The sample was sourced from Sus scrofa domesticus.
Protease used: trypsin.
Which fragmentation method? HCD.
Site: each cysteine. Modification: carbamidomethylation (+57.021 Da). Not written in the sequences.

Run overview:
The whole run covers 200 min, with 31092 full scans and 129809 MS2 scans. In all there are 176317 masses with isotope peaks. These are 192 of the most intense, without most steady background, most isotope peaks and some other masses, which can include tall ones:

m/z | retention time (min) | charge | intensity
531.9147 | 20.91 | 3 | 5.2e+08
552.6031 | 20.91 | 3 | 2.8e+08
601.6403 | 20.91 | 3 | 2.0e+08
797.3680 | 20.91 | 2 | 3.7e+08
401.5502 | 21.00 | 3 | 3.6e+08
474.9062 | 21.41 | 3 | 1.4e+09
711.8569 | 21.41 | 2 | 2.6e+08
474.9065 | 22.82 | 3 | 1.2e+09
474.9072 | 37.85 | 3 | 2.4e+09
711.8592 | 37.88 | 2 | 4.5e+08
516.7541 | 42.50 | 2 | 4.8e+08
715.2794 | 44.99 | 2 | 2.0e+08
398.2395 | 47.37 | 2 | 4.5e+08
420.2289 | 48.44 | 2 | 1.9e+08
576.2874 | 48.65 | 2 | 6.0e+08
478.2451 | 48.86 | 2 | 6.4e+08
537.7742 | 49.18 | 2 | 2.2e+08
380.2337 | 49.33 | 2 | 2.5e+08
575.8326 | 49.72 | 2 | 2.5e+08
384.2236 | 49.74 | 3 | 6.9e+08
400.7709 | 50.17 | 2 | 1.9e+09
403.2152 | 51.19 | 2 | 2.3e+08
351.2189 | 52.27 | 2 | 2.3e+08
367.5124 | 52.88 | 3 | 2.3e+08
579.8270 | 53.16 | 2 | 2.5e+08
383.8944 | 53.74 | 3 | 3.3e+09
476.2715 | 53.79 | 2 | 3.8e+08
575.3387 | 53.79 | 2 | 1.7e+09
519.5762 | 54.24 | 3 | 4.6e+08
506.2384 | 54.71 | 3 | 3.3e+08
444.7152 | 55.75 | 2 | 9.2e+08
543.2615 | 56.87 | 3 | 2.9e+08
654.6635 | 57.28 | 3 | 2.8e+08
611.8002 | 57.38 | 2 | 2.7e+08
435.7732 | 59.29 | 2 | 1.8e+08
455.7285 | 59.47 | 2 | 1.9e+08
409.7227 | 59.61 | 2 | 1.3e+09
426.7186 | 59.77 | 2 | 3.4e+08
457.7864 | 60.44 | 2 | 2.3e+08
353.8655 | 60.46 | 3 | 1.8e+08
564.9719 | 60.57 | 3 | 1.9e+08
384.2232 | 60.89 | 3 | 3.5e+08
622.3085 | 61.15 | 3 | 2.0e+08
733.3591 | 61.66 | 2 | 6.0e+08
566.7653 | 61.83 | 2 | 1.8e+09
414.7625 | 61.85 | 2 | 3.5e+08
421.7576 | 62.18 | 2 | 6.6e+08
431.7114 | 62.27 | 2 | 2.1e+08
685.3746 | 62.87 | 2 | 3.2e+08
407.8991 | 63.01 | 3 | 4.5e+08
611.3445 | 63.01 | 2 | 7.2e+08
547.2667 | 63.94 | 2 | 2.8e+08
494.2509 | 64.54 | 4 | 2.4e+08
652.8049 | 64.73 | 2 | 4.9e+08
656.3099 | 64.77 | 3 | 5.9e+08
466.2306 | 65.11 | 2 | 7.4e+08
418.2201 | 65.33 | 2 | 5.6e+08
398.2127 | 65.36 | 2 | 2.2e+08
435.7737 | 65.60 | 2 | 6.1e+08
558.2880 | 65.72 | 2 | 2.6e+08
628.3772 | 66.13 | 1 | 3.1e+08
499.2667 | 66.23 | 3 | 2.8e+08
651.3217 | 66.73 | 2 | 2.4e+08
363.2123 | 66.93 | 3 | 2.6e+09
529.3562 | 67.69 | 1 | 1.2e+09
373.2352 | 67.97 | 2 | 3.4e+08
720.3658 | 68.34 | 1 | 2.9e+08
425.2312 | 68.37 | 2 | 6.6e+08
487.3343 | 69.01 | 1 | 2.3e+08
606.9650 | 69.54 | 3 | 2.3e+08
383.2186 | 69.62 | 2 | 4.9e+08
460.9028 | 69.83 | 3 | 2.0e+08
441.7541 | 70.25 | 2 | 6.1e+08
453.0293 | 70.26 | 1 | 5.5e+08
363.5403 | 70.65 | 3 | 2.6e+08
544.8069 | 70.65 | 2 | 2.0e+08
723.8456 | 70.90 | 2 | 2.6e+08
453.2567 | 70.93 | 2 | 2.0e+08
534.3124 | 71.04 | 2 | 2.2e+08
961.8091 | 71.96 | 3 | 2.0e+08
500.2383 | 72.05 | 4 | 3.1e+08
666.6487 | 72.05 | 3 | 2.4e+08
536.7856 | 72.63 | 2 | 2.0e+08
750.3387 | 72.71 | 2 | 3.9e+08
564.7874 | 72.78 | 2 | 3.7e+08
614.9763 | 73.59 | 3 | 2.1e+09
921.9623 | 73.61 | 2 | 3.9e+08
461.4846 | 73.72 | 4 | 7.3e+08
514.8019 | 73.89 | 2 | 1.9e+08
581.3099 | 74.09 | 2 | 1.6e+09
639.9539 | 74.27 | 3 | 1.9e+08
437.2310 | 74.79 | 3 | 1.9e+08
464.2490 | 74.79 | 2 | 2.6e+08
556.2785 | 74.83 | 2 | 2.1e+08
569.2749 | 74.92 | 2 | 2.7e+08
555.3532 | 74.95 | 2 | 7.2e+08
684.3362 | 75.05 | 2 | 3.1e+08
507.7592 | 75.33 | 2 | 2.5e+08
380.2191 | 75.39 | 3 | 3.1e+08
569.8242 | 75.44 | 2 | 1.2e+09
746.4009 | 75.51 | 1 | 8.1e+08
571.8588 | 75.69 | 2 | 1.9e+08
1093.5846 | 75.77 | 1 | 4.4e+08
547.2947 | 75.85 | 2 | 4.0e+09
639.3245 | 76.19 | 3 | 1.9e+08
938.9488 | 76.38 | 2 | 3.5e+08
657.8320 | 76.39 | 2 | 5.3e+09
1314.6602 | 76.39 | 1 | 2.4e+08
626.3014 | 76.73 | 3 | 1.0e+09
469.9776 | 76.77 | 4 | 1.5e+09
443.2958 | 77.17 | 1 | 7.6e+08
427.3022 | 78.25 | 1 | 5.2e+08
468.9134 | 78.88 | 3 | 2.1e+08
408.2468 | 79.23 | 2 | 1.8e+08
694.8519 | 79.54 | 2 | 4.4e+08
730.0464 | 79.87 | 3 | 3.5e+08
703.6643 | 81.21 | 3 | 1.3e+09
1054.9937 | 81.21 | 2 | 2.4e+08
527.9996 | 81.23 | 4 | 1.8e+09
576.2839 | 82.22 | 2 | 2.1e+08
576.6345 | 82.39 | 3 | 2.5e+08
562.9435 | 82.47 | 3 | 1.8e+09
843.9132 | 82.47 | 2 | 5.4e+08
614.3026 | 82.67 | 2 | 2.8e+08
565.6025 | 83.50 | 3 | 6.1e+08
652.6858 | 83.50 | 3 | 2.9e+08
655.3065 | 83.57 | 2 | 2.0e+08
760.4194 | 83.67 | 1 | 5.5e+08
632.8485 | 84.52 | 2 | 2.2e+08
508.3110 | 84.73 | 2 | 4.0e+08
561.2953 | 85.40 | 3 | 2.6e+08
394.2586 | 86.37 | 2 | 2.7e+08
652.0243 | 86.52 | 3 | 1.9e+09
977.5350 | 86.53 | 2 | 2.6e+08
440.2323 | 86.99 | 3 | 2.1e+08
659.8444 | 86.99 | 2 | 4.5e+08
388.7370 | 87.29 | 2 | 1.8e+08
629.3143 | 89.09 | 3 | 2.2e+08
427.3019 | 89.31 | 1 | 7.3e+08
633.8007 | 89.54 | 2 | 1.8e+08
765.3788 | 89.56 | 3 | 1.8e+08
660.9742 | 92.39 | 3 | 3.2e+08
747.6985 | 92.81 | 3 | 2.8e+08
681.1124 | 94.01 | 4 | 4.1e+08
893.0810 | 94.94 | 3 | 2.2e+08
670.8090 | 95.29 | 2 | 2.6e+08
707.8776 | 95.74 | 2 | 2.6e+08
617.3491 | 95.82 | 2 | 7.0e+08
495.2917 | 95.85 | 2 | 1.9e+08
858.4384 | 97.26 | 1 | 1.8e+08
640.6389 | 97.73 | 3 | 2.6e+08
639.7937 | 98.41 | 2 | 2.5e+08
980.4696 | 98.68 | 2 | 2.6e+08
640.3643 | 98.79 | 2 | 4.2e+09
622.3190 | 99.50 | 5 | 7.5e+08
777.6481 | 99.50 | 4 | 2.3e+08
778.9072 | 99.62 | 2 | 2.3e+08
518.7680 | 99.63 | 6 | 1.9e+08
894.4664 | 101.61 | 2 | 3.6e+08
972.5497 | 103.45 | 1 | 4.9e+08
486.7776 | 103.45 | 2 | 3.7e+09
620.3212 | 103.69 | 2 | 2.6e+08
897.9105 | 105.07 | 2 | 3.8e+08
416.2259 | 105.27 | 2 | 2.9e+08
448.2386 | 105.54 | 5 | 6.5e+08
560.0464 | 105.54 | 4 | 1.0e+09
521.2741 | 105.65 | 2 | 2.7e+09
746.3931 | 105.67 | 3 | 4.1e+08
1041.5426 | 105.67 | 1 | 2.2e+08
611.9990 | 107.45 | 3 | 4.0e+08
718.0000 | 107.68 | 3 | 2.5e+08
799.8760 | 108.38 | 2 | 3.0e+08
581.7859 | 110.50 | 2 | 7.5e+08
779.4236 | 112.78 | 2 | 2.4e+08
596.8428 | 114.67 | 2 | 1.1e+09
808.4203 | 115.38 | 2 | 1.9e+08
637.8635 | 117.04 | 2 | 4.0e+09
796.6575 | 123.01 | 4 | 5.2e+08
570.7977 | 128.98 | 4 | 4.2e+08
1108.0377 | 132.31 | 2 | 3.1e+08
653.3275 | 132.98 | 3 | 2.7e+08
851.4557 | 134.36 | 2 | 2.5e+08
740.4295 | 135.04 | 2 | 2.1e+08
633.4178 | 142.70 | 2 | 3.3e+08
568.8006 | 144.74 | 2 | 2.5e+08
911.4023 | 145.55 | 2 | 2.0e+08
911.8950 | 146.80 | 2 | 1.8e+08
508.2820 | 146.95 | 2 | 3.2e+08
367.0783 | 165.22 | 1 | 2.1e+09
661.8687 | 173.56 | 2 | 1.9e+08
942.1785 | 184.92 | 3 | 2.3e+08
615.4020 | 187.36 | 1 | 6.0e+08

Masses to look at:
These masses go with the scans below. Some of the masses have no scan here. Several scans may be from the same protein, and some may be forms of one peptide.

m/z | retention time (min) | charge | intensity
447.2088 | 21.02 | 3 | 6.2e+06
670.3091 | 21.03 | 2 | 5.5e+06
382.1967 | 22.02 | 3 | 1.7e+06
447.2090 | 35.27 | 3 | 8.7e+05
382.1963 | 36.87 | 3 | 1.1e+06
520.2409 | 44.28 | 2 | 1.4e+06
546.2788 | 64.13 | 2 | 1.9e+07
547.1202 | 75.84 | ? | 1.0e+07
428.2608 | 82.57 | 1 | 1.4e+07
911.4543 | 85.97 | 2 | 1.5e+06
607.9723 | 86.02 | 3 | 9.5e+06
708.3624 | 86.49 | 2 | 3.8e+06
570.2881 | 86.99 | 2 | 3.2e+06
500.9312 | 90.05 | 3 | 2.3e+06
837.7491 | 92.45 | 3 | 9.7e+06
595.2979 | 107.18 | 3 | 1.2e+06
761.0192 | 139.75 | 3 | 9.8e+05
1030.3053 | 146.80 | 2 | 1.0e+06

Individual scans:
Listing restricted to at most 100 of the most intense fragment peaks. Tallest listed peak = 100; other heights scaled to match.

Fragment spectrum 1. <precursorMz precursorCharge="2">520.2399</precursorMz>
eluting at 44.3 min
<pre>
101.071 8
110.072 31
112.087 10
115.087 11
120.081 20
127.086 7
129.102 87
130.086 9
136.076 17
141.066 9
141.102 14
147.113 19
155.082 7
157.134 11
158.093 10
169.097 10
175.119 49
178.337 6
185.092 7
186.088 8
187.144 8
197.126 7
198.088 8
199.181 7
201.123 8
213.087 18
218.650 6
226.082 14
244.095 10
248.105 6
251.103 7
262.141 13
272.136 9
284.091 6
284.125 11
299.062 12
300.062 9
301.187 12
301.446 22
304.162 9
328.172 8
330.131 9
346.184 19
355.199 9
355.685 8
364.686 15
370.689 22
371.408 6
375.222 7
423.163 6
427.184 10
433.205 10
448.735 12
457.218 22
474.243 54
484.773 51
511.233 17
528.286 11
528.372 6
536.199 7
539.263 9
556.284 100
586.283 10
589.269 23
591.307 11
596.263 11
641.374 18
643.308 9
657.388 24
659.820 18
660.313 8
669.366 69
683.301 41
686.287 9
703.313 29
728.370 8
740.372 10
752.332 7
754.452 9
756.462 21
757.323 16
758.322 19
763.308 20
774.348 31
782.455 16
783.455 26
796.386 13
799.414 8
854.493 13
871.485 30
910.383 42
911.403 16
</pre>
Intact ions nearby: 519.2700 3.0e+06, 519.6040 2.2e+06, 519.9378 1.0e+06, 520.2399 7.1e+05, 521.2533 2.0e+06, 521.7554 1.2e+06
What each peak is:
175.119	y(1)
304.162	y(2)
433.205	y(3)
596.263	y(4)
683.301	y(5)
796.386	y(6)
244.095	b(2)
158.093	y(1)-NH3
226.082	b(2)-H2O
427.184	b(4)-NH3
589.269	b(5)-H2O
101.071	a(1)
511.233	precursor-H2O++
112.087	immonium R-NH3
136.076	immonium Y
Potential peptides:
- QDISYEER (firm, 99%)
Protein: Heme-binding protein 1 (HEBP1, Q5ISC6)
Apparently also in the isolation window: NGRVEIIANDQGNR (3+), giving b(3) 328.172, y(3) 346.184, y(4) 474.243, b(5) 556.284, b(6) 669.366, y(6) 703.313, y(7) 774.348, b(7) 782.455

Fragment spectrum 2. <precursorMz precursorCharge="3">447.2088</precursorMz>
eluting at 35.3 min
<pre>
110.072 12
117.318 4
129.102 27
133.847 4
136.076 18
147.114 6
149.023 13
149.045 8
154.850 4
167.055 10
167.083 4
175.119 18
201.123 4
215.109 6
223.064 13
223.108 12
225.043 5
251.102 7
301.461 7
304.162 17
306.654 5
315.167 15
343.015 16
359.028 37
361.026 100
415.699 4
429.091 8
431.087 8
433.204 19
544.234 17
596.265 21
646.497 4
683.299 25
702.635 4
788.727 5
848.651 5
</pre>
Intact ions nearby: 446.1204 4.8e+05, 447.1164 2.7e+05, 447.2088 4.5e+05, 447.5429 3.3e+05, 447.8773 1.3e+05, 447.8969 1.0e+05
Against scan 1, this peptide measures about 300.14 Da heavier. Shared peaks include that scan's y(1), y(2), y(3), y(4) and y(5). Moved by the same mass: that scan's b(2) to 544.234 (b(5) here).
What each peak is:
175.119	y(1)
304.162	y(2)
433.204	y(3)
596.265	y(4)
683.299	y(5)
215.109	b(4)++
544.234	b(5)
136.076	immonium Y
Potential peptides:
- GDKQDISYEER (firm, 99%)
Protein: Heme-binding protein 1 (HEBP1, Q5ISC6)

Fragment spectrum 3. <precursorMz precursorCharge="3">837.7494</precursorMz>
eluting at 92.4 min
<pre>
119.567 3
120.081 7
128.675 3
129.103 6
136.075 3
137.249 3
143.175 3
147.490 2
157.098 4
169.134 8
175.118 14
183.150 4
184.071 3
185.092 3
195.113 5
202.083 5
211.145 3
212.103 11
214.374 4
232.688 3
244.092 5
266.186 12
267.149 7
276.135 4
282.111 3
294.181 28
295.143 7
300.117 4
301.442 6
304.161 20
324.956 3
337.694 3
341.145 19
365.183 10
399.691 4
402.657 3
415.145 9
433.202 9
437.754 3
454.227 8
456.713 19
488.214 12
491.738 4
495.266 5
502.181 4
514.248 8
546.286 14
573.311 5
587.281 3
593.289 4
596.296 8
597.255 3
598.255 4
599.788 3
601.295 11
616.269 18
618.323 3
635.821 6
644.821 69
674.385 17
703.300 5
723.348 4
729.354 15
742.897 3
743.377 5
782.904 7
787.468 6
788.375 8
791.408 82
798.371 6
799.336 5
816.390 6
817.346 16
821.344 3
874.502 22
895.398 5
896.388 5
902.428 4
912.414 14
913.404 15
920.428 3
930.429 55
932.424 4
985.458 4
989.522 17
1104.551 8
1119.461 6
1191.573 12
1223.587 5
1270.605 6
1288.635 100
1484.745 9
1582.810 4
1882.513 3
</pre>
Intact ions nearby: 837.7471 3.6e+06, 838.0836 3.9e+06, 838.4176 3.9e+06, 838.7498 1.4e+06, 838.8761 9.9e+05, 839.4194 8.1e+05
What each peak is:
175.118	y(1)
304.161	y(2)
433.202	y(3)
546.286	y(4)
674.385	y(5)
337.694	y(5)++
787.468	y(6)
874.502	y(7)
437.754	y(7)++
989.522	y(8)
495.266	y(8)++
1104.551	y(9)
1191.573	y(10)
596.296	y(10)++
1288.635	y(11)
644.821	y(11)++
1484.745	y(13)
791.408	y(14)++
211.145	b(2)
454.227	b(4)
601.295	b(5)
729.354	b(6)
816.390	b(7)
930.429	b(8)
1223.587	b(11)
587.281	y(10)-H2O++
1270.605	y(11)-H2O
635.821	y(11)-H2O++
782.904	y(14)-NH3++
798.371	b(7)-H2O
912.414	b(8)-H2O
913.404	b(8)-NH3
183.150	a(2)
157.098	int PS-CO
184.071	int SN-H2O
185.092	int PS
195.113	int PP
202.083	int SN
212.103	int PN
244.092	int NE
276.135	int FQ
294.181	int PPV
300.117	int PSD
341.145	int PNE
415.145	int PSDD
488.214	int PNEF
502.181	int PSDDS
593.289	int PPVPSD
616.269	int PNEFQ
703.300	int PNEFQS
120.081	immonium F
Potential peptides:
- IPNEFQSNPPVPSDDSIKIEER (firm, 98%)
Protein: Heme-binding protein 1 (HEBP1, Q5ISC6)

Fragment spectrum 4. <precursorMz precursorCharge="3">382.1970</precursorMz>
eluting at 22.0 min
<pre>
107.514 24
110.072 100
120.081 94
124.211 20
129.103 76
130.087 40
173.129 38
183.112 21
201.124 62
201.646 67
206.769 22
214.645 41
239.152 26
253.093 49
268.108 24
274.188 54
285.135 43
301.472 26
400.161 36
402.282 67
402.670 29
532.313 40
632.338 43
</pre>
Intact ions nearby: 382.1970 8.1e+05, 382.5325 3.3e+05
What each peak is:
402.282	y(3)
201.646	y(3)++
632.338	y(5)
285.135	b(2)
400.161	b(3)
129.103	y(1)-H2O
130.087	y(1)-NH3
253.093	int HD
110.072	immonium H
120.081	immonium F
Potential peptides:
- FHDIDDVRK (good, 95%)
Protein: inorganic diphosphatase (A0A8D1ZSH8)

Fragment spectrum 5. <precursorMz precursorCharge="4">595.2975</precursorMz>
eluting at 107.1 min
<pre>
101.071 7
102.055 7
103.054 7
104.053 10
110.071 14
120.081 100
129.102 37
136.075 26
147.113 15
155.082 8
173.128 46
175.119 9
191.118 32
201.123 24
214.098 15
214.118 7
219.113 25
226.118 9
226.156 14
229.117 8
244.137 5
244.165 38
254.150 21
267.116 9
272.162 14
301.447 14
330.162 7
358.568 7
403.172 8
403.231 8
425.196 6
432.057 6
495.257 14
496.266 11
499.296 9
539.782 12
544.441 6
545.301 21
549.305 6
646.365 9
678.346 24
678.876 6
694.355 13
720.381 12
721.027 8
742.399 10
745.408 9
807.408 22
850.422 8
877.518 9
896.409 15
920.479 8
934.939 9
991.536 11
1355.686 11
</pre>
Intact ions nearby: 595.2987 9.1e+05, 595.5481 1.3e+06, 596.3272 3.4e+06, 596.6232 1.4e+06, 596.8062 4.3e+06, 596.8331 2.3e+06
What each peak is:
147.113	y(1)
244.165	y(2)
1355.686	y(12)
678.346	y(12)++
742.399	y(13)++
850.422	y(15)++
219.113	b(2)
129.102	y(1)-H2O
226.156	y(2)-H2O
191.118	a(2)
254.150	int ATV-H2O
272.162	int ATV
102.055	immonium E
104.053	immonium M
120.081	immonium F
Potential peptides:
- FATVEMTDKPVDEALREAMPK (good, 90%)
Protein: Heme-binding protein 1 (HEBP1, Q5ISC6)

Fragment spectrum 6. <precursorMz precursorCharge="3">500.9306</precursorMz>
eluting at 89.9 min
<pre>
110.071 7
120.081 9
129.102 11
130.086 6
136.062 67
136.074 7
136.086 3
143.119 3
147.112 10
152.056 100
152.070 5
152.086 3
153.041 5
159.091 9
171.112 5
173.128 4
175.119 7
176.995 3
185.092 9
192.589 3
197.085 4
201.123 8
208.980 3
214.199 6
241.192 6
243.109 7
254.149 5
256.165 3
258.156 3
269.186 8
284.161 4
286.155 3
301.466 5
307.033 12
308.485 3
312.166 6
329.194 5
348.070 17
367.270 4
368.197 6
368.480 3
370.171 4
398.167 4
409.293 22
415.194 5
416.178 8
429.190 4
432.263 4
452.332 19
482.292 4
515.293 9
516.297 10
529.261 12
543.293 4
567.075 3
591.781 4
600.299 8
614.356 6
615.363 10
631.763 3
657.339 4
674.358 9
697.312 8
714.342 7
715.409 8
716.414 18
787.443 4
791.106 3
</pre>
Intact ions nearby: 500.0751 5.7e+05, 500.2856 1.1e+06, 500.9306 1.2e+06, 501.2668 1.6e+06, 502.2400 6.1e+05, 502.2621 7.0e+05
What each peak is:
147.112	y(1)
432.263	y(3)
674.358	y(5)
787.443	y(6)
416.178	b(4)
529.261	b(5)
600.299	b(6)
714.342	b(7)
129.102	y(1)-H2O
130.086	y(1)-NH3
543.293	y(4)-NH3
657.339	y(5)-NH3
398.167	b(4)-H2O
697.312	b(7)-NH3
159.091	immonium W
Potential peptides:
- KGDDLANINQWVK (firm, 99%)
Protein: Serpin family F member 2 (SERPINF2, A0A4X1U3Z8)

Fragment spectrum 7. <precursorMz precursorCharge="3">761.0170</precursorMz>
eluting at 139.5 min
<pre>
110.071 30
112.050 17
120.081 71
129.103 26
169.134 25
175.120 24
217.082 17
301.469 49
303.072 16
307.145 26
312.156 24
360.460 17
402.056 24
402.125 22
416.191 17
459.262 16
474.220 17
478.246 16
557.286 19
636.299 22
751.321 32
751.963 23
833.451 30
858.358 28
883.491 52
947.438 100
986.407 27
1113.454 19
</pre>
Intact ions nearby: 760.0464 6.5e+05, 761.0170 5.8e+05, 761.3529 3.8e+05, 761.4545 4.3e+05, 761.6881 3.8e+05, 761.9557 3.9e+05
What each peak is:
175.120	y(1)
636.299	y(5)
751.321	y(6)
947.438	y(8)
474.220	y(8)++
217.082	b(2)
858.358	b(7)
986.407	b(8)
312.156	int PVD
110.071	immonium H
120.081	immonium F
Potential peptides:
- DTFHLDEQFTVPVDMMQAR via the M+1 peak (good, 90%)
Protein: Serpin family F member 2 (SERPINF2, A0A4X1U3Z8)

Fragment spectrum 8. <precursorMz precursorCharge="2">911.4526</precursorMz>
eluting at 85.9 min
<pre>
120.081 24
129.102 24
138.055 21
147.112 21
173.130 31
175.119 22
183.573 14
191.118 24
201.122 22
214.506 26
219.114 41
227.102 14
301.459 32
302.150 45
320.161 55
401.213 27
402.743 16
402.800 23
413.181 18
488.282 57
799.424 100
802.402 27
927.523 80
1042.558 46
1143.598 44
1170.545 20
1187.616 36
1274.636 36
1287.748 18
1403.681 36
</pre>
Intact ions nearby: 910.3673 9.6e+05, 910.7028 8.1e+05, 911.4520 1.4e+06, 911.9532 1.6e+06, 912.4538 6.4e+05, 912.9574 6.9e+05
What each peak is:
175.119	y(1)
488.282	y(4)
799.424	y(7)
927.523	y(8)
1042.558	y(9)
1143.598	y(10)
1274.636	y(11)
1403.681	y(12)
802.402	y(14)++
219.114	b(2)
320.161	b(3)
302.150	b(3)-H2O
401.213	b(4)-H2O
191.118	a(2)
173.130	int TV-CO
201.122	int TV
120.081	immonium F
Potential peptides:
- FATVEMTDKPVDEALR (firm, 99%)
Protein: Heme-binding protein 1 (HEBP1, Q5ISC6)

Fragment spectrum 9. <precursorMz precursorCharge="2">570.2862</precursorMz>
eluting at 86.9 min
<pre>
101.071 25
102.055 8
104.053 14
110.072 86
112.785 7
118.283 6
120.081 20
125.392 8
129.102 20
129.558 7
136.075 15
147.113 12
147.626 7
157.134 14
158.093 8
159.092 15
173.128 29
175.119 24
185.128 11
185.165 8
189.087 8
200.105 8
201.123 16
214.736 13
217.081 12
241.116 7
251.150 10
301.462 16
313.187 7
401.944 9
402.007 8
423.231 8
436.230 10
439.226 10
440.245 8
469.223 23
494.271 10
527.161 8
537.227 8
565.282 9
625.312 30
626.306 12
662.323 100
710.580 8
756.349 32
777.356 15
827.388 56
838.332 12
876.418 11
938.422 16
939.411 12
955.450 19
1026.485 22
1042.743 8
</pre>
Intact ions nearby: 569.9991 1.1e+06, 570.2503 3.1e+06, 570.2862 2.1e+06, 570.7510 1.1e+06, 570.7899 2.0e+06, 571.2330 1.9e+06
What each peak is:
175.119	y(1)
423.231	y(3)
494.271	y(4)
625.312	y(5)
756.349	y(6)
827.388	y(7)
955.450	y(8)
1026.485	y(9)
185.128	b(2)
313.187	b(3)
158.093	y(1)-NH3
938.422	y(8)-NH3
469.223	y(8)-H2O++
157.134	a(2)
101.071	immonium Q
104.053	immonium M
120.081	immonium F
Potential peptides:
- LAQAMMAFTR (firm, 99%)
Protein: Serpin family F member 2 (SERPINF2, A0A4X1U3Z8)

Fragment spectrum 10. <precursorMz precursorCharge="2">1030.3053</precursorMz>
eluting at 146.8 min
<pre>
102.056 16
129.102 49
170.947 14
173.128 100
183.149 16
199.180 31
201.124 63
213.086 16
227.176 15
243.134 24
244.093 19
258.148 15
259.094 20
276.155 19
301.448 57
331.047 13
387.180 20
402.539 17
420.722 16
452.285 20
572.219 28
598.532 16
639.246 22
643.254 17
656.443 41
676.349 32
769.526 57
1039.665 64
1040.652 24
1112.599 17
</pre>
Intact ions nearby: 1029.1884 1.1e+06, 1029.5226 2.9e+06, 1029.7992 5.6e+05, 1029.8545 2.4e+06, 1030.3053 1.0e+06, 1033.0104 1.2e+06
What each peak is: none
Potential peptides: no reliable match

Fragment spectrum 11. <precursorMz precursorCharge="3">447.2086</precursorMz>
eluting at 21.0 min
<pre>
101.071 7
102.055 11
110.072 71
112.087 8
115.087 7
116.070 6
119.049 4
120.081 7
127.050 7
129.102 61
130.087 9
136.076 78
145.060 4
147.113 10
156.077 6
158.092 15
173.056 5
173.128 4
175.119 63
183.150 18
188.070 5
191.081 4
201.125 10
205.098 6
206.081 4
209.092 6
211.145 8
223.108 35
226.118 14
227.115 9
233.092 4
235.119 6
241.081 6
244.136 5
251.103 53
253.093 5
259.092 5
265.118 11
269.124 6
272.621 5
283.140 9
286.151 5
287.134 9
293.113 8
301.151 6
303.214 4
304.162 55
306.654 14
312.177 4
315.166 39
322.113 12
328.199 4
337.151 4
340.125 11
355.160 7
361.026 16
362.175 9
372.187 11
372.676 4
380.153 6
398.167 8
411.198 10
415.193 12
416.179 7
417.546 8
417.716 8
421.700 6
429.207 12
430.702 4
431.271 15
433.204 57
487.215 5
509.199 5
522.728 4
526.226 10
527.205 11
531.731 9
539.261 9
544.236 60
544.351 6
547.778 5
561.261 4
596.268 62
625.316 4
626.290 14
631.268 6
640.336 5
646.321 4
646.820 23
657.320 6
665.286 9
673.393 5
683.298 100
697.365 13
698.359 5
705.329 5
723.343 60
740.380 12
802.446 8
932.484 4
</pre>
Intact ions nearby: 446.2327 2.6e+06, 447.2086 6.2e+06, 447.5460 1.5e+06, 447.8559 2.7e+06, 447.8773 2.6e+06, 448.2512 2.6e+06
The same precursor as scan 2, but 14 min earlier. Shared peaks include scan 2's b(5), y(1), y(2), y(3), y(4) and y(5).
What each peak is:
175.119	y(1)
304.162	y(2)
433.204	y(3)
596.268	y(4)
683.298	y(5)
173.056	b(2)
301.151	b(3)
429.207	b(4)
544.236	b(5)
272.621	b(5)++
657.320	b(6)
372.676	b(7)++
158.092	y(1)-NH3
286.151	y(2)-H2O
287.134	y(2)-NH3
415.193	y(3)-H2O
416.179	y(3)-NH3
665.286	y(5)-H2O
283.140	b(3)-H2O
411.198	b(4)-H2O
526.226	b(5)-H2O
527.205	b(5)-NH3
145.060	a(2)
173.128	int IS-CO
201.125	int IS
223.108	int SY-CO
233.092	int SY-H2O
241.081	int EE-H2O
251.103	int SY
259.092	int EE
265.118	int YE-CO
293.113	int YE
372.187	int DKQ
487.215	int DKQD
101.071	immonium Q
102.055	immonium E
112.087	immonium R-NH3
136.076	immonium Y
Potential peptides:
- GDKQDISYEER (firm, 99%)
Protein: Heme-binding protein 1 (HEBP1, Q5ISC6)

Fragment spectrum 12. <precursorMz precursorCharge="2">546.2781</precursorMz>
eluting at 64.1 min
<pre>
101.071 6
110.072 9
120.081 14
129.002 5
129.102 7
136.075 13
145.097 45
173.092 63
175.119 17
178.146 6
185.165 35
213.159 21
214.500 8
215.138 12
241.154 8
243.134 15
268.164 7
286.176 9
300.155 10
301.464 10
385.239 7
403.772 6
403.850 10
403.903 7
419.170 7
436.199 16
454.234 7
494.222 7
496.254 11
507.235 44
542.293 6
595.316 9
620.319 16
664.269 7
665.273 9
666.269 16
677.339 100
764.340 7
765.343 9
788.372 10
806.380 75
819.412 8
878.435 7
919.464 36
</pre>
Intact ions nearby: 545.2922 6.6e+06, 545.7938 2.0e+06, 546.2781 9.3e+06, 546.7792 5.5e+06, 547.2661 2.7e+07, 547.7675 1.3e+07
What each peak is:
175.119	y(1)
436.199	y(3)
507.235	y(4)
620.319	y(5)
677.339	y(6)
806.380	y(7)
919.464	y(8)
173.092	b(2)
286.176	b(3)
419.170	y(3)-NH3
788.372	y(7)-H2O
268.164	b(3)-H2O
454.234	b(5)-H2O
145.097	a(2)
215.138	int LE-CO
243.134	int LE
300.155	int LEG
Potential peptides:
- TALEGIATCR (firm, 99%)
Protein: Heme-binding protein 1 (HEBP1, Q5ISC6)

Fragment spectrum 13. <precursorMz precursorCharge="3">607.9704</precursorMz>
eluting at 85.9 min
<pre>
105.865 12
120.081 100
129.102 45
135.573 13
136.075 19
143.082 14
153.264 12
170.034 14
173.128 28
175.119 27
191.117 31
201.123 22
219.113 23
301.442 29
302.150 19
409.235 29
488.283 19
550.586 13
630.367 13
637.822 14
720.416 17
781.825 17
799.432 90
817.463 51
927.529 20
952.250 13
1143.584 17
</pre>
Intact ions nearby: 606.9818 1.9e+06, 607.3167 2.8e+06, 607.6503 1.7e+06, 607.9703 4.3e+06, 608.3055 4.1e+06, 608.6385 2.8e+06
The same neutral mass as scan 8, in a different charge state and at about the same time. Shared peaks include that scan's b(2), y(1), y(4), y(7) and y(8).
What each peak is:
175.119	y(1)
488.283	y(4)
799.432	y(7)
927.529	y(8)
637.822	y(11)++
219.113	b(2)
302.150	b(3)-H2O
191.117	a(2)
173.128	int TV-CO
201.123	int TV
120.081	immonium F
Potential peptides:
- FATVEMTDKPVDEALR (good, 90%)
Protein: Heme-binding protein 1 (HEBP1, Q5ISC6)

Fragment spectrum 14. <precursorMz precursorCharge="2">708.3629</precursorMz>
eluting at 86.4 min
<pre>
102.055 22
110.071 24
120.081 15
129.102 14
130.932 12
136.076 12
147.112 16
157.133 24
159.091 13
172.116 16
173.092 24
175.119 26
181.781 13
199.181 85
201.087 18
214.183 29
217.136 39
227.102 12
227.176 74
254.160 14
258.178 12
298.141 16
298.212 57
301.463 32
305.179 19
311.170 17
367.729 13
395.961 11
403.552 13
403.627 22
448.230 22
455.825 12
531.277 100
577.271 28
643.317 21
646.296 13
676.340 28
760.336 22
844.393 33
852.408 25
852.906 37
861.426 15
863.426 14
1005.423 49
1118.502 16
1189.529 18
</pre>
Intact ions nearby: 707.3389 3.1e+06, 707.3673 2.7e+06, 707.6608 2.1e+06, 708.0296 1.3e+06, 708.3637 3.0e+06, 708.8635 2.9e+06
What each peak is:
147.112	y(1)
305.179	y(3)
531.277	y(5)
646.296	y(6)
760.336	y(7)
1005.423	y(9)
1118.502	y(10)
1189.529	y(11)
227.176	b(2)
298.212	b(3)
129.102	y(1)-H2O
643.317	y(12)-NH3++
199.181	a(2)
173.092	int EA-CO
201.087	int EA
227.102	int PE
102.055	immonium E
Potential peptides:
- LIAINMNDPEASK (firm, 99%)
Protein: inorganic diphosphatase (A0A8D1ZSH8)

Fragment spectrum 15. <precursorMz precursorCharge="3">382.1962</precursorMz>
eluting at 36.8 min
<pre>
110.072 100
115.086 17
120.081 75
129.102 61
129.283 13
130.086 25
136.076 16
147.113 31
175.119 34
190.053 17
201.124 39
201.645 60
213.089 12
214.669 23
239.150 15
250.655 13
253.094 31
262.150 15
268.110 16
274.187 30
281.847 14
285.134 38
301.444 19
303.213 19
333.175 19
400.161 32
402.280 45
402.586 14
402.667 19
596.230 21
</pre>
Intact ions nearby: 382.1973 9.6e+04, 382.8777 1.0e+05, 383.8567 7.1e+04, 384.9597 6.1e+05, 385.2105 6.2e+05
The same precursor as scan 4, but 15 min later. Recurring here: that scan's b(2), b(3), y(3) and y(3)++.
What each peak is:
147.113	y(1)
303.213	y(2)
402.280	y(3)
201.645	y(3)++
333.175	y(8)+++
285.134	b(2)
400.161	b(3)
129.102	y(1)-H2O
130.086	y(1)-NH3
253.094	int HD
110.072	immonium H
120.081	immonium F
Potential peptides:
- FHDIDDVRK (good, 95%)
Protein: inorganic diphosphatase (A0A8D1ZSH8)

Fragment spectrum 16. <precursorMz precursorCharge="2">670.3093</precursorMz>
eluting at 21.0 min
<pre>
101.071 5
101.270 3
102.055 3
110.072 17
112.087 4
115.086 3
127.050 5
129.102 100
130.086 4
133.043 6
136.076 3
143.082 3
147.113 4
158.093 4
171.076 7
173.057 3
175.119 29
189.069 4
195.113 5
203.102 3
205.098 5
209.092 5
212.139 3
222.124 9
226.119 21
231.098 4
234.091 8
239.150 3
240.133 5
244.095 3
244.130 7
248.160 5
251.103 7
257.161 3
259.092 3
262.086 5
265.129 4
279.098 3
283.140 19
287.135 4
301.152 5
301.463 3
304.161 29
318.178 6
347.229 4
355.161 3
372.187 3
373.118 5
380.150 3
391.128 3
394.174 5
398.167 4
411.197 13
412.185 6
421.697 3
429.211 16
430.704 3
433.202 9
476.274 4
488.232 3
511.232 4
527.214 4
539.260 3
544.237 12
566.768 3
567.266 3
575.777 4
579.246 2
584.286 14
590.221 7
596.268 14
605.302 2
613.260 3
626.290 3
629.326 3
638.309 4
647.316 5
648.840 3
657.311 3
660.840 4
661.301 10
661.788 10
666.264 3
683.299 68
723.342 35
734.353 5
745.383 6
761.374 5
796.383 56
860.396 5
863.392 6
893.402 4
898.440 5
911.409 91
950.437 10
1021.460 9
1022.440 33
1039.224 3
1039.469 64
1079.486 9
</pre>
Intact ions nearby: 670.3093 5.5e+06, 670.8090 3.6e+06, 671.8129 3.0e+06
The same neutral mass as scan 11, in a different charge state and at about the same time. Recurring here: scan 11's b(3), b(4), b(5), y(1), y(2), y(3), y(4) and y(5).
What each peak is:
175.119	y(1)
304.161	y(2)
433.202	y(3)
596.268	y(4)
683.299	y(5)
796.383	y(6)
911.409	y(7)
1039.469	y(8)
584.286	y(9)++
173.057	b(2)
301.152	b(3)
429.211	b(4)
544.237	b(5)
158.093	y(1)-NH3
287.135	y(2)-NH3
579.246	y(4)-NH3
893.402	y(7)-H2O
1021.460	y(8)-H2O
1022.440	y(8)-NH3
511.232	y(8)-H2O++
575.777	y(9)-NH3++
283.140	b(3)-H2O
411.197	b(4)-H2O
412.185	b(4)-NH3
527.214	b(5)-NH3
661.301	precursor-H2O++
231.098	int EE-CO
244.095	int QD
244.130	int DK
251.103	int SY
257.161	int KQ
259.092	int EE
372.187	int DKQ
101.071	immonium Q
102.055	immonium E
112.087	immonium R-NH3
136.076	immonium Y
Potential peptides:
- GDKQDISYEER (firm, 99%)
Protein: Heme-binding protein 1 (HEBP1, Q5ISC6)

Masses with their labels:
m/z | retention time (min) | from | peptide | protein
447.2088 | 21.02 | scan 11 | GDKQDISYEER | HEBP1
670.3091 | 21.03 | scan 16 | GDKQDISYEER | HEBP1
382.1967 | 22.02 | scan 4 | FHDIDDVRK | inorganic diphosphatase (A0A8D1ZSH8)
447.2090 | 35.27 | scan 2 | GDKQDISYEER | HEBP1
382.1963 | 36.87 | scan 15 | FHDIDDVRK | inorganic diphosphatase (A0A8D1ZSH8)
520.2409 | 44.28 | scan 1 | QDISYEER | HEBP1
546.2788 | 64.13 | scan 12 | TALEGIATCR | HEBP1
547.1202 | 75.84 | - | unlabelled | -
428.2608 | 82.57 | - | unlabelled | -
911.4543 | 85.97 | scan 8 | FATVEMTDKPVDEALR | HEBP1
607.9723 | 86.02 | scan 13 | FATVEMTDKPVDEALR | HEBP1
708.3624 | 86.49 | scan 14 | LIAINMNDPEASK | inorganic diphosphatase (A0A8D1ZSH8)
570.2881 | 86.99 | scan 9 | LAQAMMAFTR | SERPINF2
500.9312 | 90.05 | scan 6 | KGDDLANINQWVK | SERPINF2
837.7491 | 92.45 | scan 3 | IPNEFQSNPPVPSDDSIKIEER | HEBP1
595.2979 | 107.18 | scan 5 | FATVEMTDKPVDEALREAMPK | HEBP1
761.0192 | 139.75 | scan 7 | DTFHLDEQFTVPVDMMQAR via the M+1 peak | SERPINF2
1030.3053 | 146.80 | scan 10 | unlabelled | -

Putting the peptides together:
- Scans 1, 2, 3, 5, 8, 11, 12, 13 and 16: 6 peptides of Heme-binding protein 1 (HEBP1, Q5ISC6). These scans cover residues 24-34, 41-61, 104-125 and 153-162 of its 189 residues.
- Scans 4, 14 and 15: 2 peptides of inorganic diphosphatase (A0A8D1ZSH8). These scans cover residues 212-233 of its 357 residues.
- Scans 6, 7 and 9: 3 peptides of Serpin family F member 2 (SERPINF2, A0A4X1U3Z8). These scans cover residues 231-240, 346-358 and 402-420 of its 640 residues.